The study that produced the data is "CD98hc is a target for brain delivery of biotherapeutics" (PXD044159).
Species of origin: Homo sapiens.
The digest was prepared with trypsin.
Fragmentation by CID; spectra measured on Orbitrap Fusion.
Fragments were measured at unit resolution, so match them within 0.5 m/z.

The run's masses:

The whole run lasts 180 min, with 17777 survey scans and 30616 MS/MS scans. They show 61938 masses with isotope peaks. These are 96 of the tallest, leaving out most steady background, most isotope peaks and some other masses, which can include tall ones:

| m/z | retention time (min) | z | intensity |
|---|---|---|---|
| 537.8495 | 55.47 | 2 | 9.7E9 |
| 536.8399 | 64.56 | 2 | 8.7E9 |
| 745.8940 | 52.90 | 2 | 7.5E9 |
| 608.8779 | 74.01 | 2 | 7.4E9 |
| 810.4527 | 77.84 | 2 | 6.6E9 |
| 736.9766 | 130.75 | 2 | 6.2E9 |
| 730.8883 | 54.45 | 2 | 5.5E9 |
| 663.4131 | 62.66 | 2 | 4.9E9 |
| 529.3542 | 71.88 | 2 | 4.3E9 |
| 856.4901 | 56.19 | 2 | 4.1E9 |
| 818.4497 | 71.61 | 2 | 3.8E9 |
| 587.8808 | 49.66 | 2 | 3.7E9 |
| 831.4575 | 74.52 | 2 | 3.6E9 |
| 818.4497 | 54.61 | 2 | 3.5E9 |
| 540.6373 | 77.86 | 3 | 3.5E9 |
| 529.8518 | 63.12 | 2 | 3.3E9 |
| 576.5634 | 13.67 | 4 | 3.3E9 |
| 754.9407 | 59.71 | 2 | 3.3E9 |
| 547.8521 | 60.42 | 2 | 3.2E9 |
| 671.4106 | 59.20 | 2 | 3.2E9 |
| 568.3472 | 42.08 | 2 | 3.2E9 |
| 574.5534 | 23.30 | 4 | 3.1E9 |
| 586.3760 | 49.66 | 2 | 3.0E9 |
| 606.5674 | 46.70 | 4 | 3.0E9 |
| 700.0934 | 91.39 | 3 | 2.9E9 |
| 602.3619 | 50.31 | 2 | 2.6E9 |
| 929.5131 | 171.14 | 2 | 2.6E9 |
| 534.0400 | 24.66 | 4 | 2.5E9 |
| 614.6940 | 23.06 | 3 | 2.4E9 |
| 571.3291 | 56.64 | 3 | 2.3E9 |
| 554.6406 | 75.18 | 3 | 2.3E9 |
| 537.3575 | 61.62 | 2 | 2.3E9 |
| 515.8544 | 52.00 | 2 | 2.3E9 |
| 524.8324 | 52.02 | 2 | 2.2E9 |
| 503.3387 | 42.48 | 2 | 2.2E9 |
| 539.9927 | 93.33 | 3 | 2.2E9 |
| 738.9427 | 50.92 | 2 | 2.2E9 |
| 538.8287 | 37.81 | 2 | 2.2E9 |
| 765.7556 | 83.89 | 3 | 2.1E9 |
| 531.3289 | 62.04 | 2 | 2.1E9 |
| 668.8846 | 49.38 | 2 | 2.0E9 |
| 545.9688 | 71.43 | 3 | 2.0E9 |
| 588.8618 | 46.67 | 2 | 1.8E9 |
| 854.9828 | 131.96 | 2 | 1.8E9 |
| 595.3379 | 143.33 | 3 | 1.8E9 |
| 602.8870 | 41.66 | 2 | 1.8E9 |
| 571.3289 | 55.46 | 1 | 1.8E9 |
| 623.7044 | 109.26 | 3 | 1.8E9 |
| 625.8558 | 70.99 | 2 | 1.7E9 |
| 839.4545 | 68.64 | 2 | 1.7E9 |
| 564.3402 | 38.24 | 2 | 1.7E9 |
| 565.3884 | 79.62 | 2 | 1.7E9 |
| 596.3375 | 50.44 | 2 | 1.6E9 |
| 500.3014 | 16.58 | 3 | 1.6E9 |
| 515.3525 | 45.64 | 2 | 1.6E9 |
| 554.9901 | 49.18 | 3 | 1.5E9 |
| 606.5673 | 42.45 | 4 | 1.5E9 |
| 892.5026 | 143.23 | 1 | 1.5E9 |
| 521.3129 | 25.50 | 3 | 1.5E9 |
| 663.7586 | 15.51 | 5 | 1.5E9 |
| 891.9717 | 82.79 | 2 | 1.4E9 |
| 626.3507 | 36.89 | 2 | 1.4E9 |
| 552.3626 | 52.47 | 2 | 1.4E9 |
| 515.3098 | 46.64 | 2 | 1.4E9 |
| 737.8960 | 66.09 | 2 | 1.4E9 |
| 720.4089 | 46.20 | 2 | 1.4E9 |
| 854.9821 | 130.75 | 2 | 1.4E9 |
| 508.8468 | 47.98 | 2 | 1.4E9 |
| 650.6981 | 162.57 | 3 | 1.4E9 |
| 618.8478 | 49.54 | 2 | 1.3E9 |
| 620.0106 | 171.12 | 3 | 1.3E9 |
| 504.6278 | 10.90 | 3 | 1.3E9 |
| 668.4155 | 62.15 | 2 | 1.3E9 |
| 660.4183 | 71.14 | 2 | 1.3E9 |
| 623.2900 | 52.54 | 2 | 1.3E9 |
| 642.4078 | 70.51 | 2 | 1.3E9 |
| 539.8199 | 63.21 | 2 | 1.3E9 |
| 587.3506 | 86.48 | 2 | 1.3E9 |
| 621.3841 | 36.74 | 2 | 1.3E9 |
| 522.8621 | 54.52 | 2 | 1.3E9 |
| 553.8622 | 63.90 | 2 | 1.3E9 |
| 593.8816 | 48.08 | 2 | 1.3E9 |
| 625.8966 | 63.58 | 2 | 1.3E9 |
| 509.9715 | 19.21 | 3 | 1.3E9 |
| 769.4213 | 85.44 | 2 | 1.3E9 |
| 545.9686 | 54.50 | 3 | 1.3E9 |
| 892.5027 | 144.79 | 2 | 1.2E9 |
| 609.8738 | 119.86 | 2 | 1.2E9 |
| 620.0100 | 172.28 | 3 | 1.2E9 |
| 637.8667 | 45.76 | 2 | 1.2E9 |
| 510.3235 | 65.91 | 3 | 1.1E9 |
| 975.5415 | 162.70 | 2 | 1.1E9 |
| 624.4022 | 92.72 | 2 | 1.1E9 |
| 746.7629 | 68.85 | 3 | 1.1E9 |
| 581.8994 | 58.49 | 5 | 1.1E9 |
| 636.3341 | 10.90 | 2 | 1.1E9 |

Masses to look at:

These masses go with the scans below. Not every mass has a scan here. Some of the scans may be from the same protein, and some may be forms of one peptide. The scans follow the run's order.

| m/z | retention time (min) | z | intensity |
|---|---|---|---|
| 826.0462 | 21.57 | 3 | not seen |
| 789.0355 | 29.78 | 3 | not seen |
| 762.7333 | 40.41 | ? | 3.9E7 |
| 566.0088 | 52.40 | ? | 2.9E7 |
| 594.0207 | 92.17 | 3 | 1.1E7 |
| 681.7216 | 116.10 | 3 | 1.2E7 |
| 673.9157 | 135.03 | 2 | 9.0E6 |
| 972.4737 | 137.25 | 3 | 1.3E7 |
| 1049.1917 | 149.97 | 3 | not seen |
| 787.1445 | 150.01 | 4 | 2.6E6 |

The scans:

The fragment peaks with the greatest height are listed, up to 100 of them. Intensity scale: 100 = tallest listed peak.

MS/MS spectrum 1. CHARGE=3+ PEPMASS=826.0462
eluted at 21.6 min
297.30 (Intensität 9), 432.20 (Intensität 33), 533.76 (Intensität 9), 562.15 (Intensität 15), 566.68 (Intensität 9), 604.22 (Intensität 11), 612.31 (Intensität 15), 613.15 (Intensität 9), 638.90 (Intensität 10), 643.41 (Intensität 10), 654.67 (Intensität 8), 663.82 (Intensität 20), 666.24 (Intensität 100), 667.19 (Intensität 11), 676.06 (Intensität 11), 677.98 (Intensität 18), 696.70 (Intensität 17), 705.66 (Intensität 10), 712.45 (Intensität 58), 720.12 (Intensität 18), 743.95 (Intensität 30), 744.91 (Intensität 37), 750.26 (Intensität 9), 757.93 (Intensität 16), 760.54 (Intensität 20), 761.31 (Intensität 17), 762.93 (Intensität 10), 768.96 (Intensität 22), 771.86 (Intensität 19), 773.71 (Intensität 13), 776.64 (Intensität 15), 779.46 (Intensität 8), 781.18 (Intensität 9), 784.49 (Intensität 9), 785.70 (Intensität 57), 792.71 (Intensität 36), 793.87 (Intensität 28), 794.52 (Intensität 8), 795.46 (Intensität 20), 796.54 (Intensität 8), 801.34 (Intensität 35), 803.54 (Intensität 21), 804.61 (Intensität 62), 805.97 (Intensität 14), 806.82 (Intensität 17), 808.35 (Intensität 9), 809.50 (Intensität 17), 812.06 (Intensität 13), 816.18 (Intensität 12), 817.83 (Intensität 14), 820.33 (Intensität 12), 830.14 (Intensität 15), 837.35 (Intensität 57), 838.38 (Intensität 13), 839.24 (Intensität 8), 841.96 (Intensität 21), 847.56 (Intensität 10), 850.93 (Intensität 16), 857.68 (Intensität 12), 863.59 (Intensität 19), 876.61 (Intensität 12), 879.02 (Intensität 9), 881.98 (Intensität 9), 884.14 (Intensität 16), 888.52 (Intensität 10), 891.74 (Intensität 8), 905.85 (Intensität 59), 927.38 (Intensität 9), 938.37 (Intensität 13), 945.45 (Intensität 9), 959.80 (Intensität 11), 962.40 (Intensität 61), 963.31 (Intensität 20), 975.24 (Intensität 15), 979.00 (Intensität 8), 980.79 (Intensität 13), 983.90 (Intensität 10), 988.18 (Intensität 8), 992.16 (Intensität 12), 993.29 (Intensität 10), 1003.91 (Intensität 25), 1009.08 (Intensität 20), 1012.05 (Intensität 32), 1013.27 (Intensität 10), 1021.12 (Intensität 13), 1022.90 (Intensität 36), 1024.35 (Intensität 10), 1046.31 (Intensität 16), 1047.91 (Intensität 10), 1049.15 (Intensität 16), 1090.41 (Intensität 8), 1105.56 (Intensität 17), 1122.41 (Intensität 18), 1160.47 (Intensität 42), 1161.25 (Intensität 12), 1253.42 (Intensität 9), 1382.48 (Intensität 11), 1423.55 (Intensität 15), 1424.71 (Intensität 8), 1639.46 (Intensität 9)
Best candidate: [TMT6plex]-RAWGHPC[Carbamidomethyl]EMC[Carbamidomethyl]PAQPHPC[Carbamidomethyl]R - 99%
Annotation: 432.20 is y3; 612.31 is b8^2 or y15^3; 643.41 is b3; 666.24 is y5; 667.19 is y5 13C; 677.98 is b9^2; 757.93 is b10^2; 771.86 is y12^2; 794.52 is y6; 837.35 is b5; 838.38 is b5 13C; 841.96 is b12^2; 905.85 is b13^2; 945.45 is b14-18^2 or y8-17; 962.40 is y8; 963.31 is y8 13C; 1022.90 is b15^2; 1122.41 is y9; 1253.42 is y10; 1382.48 is y11; 1639.46 is y13

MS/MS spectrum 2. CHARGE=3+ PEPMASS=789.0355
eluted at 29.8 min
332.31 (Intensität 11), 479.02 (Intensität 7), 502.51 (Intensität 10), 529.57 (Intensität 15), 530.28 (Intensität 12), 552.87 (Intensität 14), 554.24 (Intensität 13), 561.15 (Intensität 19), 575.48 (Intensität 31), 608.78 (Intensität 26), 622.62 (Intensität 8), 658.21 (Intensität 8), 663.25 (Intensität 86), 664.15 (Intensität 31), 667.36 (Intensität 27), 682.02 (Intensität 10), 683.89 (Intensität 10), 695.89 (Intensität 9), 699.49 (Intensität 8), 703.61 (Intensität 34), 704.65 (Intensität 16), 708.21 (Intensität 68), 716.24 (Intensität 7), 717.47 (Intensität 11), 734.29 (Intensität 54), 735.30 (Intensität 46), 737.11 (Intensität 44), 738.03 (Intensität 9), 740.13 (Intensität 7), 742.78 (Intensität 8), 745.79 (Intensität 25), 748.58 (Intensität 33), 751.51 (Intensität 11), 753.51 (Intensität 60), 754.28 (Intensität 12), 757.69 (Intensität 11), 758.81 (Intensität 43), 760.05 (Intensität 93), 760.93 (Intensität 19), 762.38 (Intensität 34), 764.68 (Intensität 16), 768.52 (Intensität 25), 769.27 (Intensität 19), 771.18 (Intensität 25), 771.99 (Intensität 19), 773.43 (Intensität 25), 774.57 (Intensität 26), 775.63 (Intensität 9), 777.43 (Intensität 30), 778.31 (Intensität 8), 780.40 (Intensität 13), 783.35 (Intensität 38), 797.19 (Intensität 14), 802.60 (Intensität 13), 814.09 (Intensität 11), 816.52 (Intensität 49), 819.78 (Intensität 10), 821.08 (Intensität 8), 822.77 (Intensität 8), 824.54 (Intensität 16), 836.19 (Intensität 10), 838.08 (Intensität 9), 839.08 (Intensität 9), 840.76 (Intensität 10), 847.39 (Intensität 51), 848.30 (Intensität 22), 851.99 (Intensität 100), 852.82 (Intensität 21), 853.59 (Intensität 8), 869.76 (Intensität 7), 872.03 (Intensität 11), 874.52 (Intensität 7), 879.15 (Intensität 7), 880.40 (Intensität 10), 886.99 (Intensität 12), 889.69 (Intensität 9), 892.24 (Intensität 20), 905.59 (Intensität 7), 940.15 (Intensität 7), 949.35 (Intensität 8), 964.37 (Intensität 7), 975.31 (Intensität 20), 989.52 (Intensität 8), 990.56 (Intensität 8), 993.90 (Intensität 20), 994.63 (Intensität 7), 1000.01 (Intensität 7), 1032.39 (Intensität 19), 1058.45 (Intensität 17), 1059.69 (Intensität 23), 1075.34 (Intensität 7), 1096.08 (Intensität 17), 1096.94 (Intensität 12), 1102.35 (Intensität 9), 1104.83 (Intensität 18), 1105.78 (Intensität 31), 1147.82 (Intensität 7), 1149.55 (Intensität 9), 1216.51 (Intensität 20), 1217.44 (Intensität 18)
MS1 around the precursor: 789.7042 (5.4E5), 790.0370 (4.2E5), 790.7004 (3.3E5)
Best candidate: [TMT6plex]-RPNMC[Carbamidomethyl]TC[Carbamidomethyl]PSGQIAPSC[Carbamidomethyl]GSR - 99%
Annotation: 332.31 is y6^2; 575.48 is b7^2; 608.78 is y12^2; 658.21 is b9-18^2; 663.25 is y6; 664.15 is y6 13C; 667.36 is b9^2; 695.89 is b10^2; 716.24 is y7-18; 734.29 is y7; 760.05 is b11^2; 783.35 is p-18^3; 816.52 is b12^2; 847.39 is y8; 848.30 is y8 13C; 851.99 is b13^2; 975.31 is y9; 989.52 is b6; 990.56 is y18^2; 1032.39 is y10; 1096.08 is b18^2; 1149.55 is b7; 1216.51 is y12; 1217.44 is y12 13C

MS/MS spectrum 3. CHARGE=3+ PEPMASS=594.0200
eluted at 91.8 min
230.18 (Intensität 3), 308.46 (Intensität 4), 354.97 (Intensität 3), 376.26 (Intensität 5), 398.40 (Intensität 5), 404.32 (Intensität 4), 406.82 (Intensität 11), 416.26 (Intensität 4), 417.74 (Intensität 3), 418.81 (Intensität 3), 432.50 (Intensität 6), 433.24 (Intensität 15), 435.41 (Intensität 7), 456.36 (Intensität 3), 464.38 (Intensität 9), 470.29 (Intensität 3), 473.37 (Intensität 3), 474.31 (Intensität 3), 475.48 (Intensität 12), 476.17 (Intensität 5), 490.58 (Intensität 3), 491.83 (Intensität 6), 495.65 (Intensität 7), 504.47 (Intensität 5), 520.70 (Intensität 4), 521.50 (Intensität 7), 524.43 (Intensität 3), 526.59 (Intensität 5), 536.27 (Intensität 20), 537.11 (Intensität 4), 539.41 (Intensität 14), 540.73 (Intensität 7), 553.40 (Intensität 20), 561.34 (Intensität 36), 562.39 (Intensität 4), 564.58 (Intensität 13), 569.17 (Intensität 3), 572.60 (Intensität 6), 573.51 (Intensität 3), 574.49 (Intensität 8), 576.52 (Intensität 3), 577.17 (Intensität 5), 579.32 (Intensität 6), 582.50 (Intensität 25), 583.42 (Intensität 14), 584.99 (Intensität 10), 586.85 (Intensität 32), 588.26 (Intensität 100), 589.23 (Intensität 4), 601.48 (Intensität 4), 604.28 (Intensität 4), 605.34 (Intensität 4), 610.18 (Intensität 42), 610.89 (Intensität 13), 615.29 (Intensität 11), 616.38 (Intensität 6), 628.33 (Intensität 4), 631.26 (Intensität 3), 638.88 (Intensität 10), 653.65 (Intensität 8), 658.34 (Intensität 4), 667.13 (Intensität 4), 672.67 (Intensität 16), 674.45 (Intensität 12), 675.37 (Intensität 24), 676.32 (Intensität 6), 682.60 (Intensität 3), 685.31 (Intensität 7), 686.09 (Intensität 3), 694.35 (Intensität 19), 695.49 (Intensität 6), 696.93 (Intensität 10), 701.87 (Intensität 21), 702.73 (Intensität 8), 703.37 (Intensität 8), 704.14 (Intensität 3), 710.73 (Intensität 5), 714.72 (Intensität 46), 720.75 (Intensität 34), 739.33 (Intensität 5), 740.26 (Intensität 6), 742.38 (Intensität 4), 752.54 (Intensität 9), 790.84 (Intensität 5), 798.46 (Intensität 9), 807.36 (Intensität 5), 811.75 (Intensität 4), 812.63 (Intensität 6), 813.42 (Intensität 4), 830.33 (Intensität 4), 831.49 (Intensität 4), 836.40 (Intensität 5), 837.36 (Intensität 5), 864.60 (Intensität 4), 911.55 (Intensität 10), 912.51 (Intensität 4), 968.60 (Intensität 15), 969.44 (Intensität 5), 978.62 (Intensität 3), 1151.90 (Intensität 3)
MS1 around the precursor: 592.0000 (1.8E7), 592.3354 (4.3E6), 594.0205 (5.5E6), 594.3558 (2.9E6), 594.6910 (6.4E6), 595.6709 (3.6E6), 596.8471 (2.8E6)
Best candidate: [TMT6plex]-GEVLGLLGHNGAGK[TMT6plex] - 65%; else [TMT6plex]-GEVIGLLGHNGAGK[TMT6plex] - 30%
Annotation (best match): 376.26 is y1; 406.82 is y6^2; 433.24 is y2; 491.83 is y8^2; 553.40 is b9^2; 561.34 is y4; 562.39 is y4 13C; 588.26 is p-18^3; 610.18 is b10^2; 628.33 is b4; 638.88 is b11^2; 658.34 is y5-17; 674.45 is b12^2; 675.37 is y5; 676.32 is y5 13C; 685.31 is b5; 694.35 is b13-17^2 or b13-18^2; 703.37 is b13^2; 798.46 is b6; 911.55 is b7; 912.51 is b7 13C; 968.60 is b8; 969.44 is b8 13C

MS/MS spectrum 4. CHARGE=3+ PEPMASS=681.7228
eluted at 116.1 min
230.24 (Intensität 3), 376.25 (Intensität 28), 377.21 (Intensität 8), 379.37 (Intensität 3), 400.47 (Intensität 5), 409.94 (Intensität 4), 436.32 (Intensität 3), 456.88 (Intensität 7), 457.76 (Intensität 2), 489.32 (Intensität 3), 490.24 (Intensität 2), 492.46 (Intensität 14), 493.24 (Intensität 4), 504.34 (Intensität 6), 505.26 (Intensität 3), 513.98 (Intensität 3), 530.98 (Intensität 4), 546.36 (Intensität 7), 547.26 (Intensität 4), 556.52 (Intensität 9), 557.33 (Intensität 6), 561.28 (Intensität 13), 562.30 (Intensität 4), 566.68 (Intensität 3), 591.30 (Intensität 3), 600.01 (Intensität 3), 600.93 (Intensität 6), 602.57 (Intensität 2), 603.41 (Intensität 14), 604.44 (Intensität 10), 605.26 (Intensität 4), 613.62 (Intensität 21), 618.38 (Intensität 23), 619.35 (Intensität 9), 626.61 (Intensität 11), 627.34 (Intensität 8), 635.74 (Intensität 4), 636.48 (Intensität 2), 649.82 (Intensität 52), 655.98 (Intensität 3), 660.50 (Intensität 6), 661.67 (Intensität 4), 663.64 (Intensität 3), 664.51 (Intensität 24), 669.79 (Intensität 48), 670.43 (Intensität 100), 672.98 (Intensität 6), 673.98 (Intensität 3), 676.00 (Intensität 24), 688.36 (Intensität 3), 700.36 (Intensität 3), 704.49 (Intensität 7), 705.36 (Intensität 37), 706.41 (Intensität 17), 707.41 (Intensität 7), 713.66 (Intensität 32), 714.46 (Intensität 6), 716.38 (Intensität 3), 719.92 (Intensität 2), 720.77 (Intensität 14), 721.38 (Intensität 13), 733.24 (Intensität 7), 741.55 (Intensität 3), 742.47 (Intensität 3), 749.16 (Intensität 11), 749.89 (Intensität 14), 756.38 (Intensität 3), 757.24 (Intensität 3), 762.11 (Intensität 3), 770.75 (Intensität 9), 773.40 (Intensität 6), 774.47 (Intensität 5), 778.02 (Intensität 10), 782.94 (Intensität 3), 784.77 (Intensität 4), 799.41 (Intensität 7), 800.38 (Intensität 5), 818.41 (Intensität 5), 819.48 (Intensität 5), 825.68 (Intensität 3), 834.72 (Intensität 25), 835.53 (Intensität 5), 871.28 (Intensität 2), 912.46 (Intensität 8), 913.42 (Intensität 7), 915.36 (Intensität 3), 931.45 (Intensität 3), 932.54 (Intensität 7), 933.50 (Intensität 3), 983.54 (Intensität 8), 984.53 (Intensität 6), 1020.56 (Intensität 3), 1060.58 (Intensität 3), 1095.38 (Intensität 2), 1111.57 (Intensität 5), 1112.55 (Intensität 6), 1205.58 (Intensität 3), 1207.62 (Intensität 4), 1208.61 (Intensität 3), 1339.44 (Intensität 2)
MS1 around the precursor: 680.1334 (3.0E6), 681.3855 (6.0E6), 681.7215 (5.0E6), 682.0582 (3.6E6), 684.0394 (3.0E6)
Best candidate: [TMT6plex]-NIQDVLAQNLSGGQK[TMT6plex] - 99%
Annotation: 376.25 is y1; 377.21 is y1 13C; 492.46 is b7^2; 504.34 is y2; 556.52 is b8^2; 561.28 is y3; 562.30 is y3 13C; 613.62 is b9^2; 618.38 is y4; 619.35 is y4 13C; 669.79 is b10^2; 676.00 is p-18^3; 700.36 is b4; 705.36 is y5; 706.41 is y5 13C; 713.66 is b11^2; 721.38 is y12-17^2 or y12-18^2; 770.75 is b13^2; 799.41 is b5; 818.41 is y6; 834.72 is b14^2; 912.46 is b6; 932.54 is y7; 933.50 is y7 13C; 983.54 is b7; 984.53 is b7 13C; 1060.58 is y8; 1111.57 is b8

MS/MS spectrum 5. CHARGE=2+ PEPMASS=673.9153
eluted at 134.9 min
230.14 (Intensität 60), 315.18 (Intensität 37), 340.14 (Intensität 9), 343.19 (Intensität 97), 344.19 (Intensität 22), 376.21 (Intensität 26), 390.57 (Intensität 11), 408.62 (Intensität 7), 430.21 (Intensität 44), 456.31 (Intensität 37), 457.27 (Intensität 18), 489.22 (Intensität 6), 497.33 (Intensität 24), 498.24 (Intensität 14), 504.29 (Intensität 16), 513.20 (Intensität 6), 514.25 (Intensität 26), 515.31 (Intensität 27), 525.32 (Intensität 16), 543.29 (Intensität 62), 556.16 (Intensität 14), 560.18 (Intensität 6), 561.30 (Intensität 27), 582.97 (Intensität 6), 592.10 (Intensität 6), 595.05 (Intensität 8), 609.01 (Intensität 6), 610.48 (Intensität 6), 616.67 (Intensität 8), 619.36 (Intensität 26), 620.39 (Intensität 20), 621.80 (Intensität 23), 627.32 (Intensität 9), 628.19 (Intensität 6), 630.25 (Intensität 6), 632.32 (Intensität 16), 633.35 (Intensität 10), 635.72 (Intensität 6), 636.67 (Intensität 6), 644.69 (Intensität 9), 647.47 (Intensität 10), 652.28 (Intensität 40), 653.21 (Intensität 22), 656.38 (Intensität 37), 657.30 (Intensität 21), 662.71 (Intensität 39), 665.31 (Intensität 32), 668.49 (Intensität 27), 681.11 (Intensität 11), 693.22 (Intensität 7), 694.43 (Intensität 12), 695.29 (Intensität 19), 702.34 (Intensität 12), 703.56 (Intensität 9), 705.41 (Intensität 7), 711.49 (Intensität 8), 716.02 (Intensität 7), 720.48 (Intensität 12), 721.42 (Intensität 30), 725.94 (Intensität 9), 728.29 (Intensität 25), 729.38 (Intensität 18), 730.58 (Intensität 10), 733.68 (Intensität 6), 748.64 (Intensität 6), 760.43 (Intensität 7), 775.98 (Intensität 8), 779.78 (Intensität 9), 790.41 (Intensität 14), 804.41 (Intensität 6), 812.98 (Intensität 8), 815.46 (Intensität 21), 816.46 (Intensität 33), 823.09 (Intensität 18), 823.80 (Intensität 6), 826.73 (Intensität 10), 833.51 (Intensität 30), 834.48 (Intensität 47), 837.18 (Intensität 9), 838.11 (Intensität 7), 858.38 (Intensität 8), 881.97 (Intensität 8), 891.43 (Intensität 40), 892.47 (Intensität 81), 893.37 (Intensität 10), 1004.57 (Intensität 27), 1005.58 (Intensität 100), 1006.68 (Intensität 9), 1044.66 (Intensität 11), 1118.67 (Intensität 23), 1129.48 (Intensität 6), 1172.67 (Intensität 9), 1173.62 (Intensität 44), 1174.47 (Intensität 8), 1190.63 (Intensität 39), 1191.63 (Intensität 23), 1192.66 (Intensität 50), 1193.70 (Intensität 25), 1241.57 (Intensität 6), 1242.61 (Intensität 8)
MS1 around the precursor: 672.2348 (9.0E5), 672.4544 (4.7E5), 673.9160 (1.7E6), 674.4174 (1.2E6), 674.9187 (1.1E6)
Best candidate: [TMT6plex]-LIYTLPLER - 99%
Annotation: 315.18 is a1; 343.19 is b1; 456.31 is b2; 514.25 is y4; 619.36 is b3; 627.32 is y5; 665.31 is p-18^2; 702.34 is b4-18; 720.48 is b4; 728.29 is y6; 815.46 is b5-18; 833.51 is b5; 891.43 is y7; 1004.57 is y8; 1172.67 is b8

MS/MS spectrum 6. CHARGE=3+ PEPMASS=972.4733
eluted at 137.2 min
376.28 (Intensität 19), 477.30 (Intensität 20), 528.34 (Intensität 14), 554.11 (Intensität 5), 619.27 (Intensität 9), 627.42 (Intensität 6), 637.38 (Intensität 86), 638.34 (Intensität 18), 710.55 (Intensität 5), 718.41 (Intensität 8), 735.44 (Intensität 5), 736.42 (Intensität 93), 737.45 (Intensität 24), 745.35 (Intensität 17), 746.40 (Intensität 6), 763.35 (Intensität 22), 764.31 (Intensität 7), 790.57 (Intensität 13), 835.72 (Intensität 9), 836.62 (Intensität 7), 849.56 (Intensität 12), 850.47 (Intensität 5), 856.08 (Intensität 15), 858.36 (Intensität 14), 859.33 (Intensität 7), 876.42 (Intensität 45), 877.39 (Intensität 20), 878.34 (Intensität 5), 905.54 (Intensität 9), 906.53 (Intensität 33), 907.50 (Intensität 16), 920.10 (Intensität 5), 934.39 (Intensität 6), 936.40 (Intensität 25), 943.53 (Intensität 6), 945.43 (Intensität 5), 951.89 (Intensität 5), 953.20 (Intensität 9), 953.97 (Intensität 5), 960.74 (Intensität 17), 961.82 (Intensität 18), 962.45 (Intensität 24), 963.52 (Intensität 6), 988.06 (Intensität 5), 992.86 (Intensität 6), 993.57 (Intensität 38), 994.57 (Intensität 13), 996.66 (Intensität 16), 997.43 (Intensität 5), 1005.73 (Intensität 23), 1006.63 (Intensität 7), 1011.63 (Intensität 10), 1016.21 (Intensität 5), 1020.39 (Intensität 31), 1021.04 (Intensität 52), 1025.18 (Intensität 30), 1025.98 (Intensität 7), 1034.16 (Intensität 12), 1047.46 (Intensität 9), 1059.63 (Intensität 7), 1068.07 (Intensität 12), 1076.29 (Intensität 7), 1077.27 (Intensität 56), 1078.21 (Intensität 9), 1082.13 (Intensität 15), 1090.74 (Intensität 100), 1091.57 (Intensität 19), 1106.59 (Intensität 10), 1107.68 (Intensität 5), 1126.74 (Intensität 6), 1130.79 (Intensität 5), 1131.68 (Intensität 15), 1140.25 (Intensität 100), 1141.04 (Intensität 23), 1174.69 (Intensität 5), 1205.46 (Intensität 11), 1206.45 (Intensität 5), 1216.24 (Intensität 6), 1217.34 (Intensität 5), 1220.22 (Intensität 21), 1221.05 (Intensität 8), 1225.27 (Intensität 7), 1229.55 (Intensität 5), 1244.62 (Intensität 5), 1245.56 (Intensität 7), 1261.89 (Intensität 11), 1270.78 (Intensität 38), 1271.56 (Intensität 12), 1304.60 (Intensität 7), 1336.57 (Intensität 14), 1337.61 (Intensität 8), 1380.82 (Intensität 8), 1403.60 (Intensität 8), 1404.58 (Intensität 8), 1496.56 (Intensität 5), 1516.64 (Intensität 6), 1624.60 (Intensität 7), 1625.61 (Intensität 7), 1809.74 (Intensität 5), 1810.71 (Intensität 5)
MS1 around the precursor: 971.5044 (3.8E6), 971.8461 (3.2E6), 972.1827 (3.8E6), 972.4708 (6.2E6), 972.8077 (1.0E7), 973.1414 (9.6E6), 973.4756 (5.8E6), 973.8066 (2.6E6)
Best candidate: TGPC[Carbamidomethyl]FTVISNQMC[Carbamidomethyl]QGQLSGIVC[Carbamidomethyl]TK[TMT6plex] - 99%
Annotation: 376.28 is y1; 477.30 is y2; 619.27 is y3-18; 637.38 is y3; 638.34 is y3 13C; 710.55 is y11^2; 718.41 is y4-18; 736.42 is y4; 737.45 is y4 13C; 745.35 is b7-18; 746.40 is b7-18 13C; 763.35 is b7; 764.31 is b7 13C; 790.57 is y12^2; 849.56 is y5; 850.47 is y5 13C; 856.08 is y13^2; 858.36 is b8-18; 859.33 is b8-18 13C; 876.42 is b8; 877.39 is b8 13C; 905.54 is b16^2; 906.53 is y6; 907.50 is y6 13C; 920.10 is y14^2; 945.43 is b9-18; 953.20 is b17-18^2; 961.82 is b17^2; 993.57 is y7; 994.57 is y7 13C; 996.66 is b18-18^2; 1005.73 is b18^2; 1011.63 is y16-18^2; 1020.39 is y16^2; 1025.18 is b19-18^2; 1034.16 is b19^2; 1068.07 is y17-18^2; 1077.27 is y17^2; 1090.74 is b20^2; 1106.59 is y8; 1107.68 is y8 13C; 1126.74 is y18^2; 1140.25 is b21^2; 1205.46 is b11; 1206.45 is b11 13C; 1220.22 is b22^2; 1270.78 is b23^2; 1336.57 is b12; 1337.61 is b12 13C; 1496.56 is b13; 1624.60 is b14; 1625.61 is b14 13C; 1809.74 is b16; 1810.71 is b16 13C

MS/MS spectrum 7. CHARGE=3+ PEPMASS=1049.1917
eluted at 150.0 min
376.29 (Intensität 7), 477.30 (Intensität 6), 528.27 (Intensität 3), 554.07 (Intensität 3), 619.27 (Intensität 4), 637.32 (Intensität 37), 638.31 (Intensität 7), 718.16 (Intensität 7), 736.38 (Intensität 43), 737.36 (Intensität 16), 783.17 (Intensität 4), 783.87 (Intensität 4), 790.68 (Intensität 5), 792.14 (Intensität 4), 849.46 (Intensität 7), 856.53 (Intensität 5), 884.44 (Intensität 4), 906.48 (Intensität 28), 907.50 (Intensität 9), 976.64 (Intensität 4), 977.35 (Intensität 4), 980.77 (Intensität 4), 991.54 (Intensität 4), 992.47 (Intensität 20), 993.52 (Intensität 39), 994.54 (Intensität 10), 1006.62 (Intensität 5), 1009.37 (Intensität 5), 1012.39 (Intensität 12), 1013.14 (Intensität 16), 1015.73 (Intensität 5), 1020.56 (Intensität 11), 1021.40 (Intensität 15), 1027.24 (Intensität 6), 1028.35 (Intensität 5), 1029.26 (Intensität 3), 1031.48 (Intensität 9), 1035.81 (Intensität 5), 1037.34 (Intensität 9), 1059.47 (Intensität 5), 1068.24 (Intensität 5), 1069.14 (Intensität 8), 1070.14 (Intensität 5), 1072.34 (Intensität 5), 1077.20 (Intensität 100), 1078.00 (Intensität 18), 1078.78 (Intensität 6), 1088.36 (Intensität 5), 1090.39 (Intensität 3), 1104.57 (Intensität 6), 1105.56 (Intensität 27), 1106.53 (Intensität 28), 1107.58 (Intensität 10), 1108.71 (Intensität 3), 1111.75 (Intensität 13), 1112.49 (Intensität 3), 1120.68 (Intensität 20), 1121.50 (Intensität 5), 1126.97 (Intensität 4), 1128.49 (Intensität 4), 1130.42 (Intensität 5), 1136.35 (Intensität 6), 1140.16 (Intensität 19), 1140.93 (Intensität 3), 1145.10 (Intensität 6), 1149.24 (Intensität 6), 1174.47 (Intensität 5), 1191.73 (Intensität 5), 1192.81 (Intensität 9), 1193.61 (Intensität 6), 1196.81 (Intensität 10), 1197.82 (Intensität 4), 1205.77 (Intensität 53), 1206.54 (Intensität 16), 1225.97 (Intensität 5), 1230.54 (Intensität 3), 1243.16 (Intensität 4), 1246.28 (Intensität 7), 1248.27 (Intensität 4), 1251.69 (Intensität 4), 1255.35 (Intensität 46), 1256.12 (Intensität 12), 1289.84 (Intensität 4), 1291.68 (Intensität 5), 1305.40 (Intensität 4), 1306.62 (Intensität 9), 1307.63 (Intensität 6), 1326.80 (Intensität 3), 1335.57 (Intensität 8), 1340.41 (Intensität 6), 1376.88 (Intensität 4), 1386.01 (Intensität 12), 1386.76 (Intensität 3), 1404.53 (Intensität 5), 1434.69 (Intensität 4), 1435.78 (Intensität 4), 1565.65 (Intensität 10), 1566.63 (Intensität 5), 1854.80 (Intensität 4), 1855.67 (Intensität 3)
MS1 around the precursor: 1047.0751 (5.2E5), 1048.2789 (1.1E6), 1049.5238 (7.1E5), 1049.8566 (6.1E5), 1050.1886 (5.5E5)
Best candidate: [TMT6plex]-TGPC[Carbamidomethyl]FTVISN[Deamidated]QMC[Carbamidomethyl]QGQLSGIVC[Carbamidomethyl]TK[TMT6plex] - 40%; else [TMT6plex]-TGPC[Carbamidomethyl]FTVISNQMC[Carbamidomethyl]Q[Deamidated]GQLSGIVC[Carbamidomethyl]TK[TMT6plex] - 30%; else [TMT6plex]-TGPC[Carbamidomethyl]FTVISNQ[Deamidated]MC[Carbamidomethyl]QGQLSGIVC[Carbamidomethyl]TK[TMT6plex] - 25%
Annotation (best match): 376.29 is y1; 477.30 is y2; 619.27 is y3-18; 637.32 is y3; 638.31 is y3 13C; 736.38 is y4; 737.36 is y4 13C; 783.87 is b12^2; 849.46 is y5; 906.48 is y6; 907.50 is y6 13C; 977.35 is y15^2; 992.47 is b7; 993.52 is y7; 994.54 is y7 13C; 1020.56 is b16^2; 1021.40 is y16^2; 1077.20 is b17^2; 1105.56 is b8; 1106.53 is y8; 1107.58 is y8 13C; 1111.75 is b18-18^2; 1120.68 is b18^2; 1126.97 is y18^2; 1140.16 is b19-18^2; 1196.81 is b20-18^2; 1205.77 is b20^2; 1255.35 is b21^2; 1291.68 is y10; 1335.57 is b22^2; 1386.01 is b23^2; 1435.78 is b11; 1854.80 is b14; 1855.67 is b14 13C

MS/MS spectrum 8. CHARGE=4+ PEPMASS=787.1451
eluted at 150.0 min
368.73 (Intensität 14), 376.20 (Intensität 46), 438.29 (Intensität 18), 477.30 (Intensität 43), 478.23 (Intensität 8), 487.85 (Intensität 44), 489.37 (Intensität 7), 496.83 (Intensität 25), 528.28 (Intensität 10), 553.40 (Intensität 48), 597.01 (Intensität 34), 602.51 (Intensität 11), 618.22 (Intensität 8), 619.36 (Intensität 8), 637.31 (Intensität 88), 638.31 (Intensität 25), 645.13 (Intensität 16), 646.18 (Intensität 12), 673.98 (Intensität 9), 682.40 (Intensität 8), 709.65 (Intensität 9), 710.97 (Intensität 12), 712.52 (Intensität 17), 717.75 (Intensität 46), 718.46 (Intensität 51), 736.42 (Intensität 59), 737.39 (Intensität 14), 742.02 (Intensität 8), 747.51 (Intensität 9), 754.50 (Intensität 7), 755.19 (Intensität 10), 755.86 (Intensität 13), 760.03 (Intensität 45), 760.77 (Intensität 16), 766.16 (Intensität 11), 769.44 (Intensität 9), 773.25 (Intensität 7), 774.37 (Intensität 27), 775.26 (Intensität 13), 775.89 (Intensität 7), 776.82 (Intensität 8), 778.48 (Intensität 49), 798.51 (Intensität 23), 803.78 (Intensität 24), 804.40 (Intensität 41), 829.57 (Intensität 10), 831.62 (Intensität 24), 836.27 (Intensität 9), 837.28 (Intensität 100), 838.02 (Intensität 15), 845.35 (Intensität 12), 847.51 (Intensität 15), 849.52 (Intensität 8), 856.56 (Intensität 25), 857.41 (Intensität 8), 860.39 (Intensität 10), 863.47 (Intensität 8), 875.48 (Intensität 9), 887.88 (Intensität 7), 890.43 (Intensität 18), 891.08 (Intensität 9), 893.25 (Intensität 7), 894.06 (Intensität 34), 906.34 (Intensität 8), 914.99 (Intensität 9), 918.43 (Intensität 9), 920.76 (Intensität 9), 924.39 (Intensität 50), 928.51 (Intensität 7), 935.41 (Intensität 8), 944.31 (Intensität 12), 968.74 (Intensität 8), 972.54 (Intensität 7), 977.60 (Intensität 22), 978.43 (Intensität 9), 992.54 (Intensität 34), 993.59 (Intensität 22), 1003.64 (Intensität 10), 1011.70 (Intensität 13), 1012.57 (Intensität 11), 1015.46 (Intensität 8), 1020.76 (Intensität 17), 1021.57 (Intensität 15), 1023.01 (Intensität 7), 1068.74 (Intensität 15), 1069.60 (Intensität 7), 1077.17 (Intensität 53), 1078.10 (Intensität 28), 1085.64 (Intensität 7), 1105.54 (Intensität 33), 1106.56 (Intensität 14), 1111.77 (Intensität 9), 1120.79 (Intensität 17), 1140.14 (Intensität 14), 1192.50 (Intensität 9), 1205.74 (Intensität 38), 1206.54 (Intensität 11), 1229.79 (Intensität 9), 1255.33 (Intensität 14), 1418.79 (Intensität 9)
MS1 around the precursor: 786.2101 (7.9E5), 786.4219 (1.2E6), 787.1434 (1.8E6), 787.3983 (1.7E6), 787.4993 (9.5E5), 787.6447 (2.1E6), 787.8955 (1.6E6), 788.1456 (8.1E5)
Best candidate: [TMT6plex]-TGPC[Carbamidomethyl]FTVISNQMC[Carbamidomethyl]QGQ[Deamidated]LSGIVC[Carbamidomethyl]TK[TMT6plex] - 45%; else [TMT6plex]-TGPC[Carbamidomethyl]FTVISNQMC[Carbamidomethyl]Q[Deamidated]GQLSGIVC[Carbamidomethyl]TK[TMT6plex] - 40%
Annotation (best match): 368.73 is y4^2; 376.20 is y1; 477.30 is y2; 478.23 is y2 13C; 637.31 is y3; 638.31 is y3 13C; 710.97 is y11^2; 736.42 is y4; 737.39 is y4 13C; 774.37 is b5-18 or b12-18^2; 849.52 is y5; 856.56 is y13^2; 863.47 is b13^2; 918.43 is b14-18^2; 920.76 is y14^2; 977.60 is y15^2; 992.54 is b7; 1077.17 is b17^2; 1105.54 is b8; 1120.79 is b18^2; 1140.14 is b19-18^2; 1192.50 is b9; 1205.74 is b20^2; 1255.33 is b21^2

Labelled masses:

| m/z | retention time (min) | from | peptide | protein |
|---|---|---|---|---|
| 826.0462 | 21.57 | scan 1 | [TMT6plex]-RAWGHPC[Carbamidomethyl]EMC[Carbamidomethyl]PAQPHPC[Carbamidomethyl]R | FBN1 |
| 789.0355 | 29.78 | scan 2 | [TMT6plex]-RPNMC[Carbamidomethyl]TC[Carbamidomethyl]PSGQIAPSC[Carbamidomethyl]GSR | FBN1 |
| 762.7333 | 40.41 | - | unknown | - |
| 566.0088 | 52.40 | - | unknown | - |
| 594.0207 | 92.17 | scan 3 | [TMT6plex]-GEVLGLLGHNGAGK[TMT6plex] (I or L uncertain) | ABCA8 (or a close relative) |
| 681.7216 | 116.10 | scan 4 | [TMT6plex]-NIQDVLAQNLSGGQK[TMT6plex] | ABCA8 |
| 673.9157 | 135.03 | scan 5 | [TMT6plex]-LIYTLPLER | ABCA8 |
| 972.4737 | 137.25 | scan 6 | TGPC[Carbamidomethyl]FTVISNQMC[Carbamidomethyl]QGQLSGIVC[Carbamidomethyl]TK[TMT6plex] | FBN1 |
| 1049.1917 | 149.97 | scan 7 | [TMT6plex]-TGPC[Carbamidomethyl]FTVISN[Deamidated]QMC[Carbamidomethyl]QGQLSGIVC[Carbamidomethyl]TK[TMT6plex] (site uncertain) | FBN1 |
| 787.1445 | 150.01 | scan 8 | [TMT6plex]-TGPC[Carbamidomethyl]FTVISNQMC[Carbamidomethyl]QGQ[Deamidated]LSGIVC[Carbamidomethyl]TK[TMT6plex] (site uncertain) | FBN1 |

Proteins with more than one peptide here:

- Scans 1, 2, 6, 7 and 8: 3 peptides of Fibrillin-1 (FBN1, P35555). These scans cover residues 96-114, 183-206 and 215-232 of its 2871 residues.
- Scans 3, 4 and 5: 3 peptides of ABC-type organic anion transporter ABCA8 (ABCA8, O94911). These scans cover residues 608-622, 746-754 and 1316-1329 of its 1621 residues. 1 of the peptides could also come from a close relative.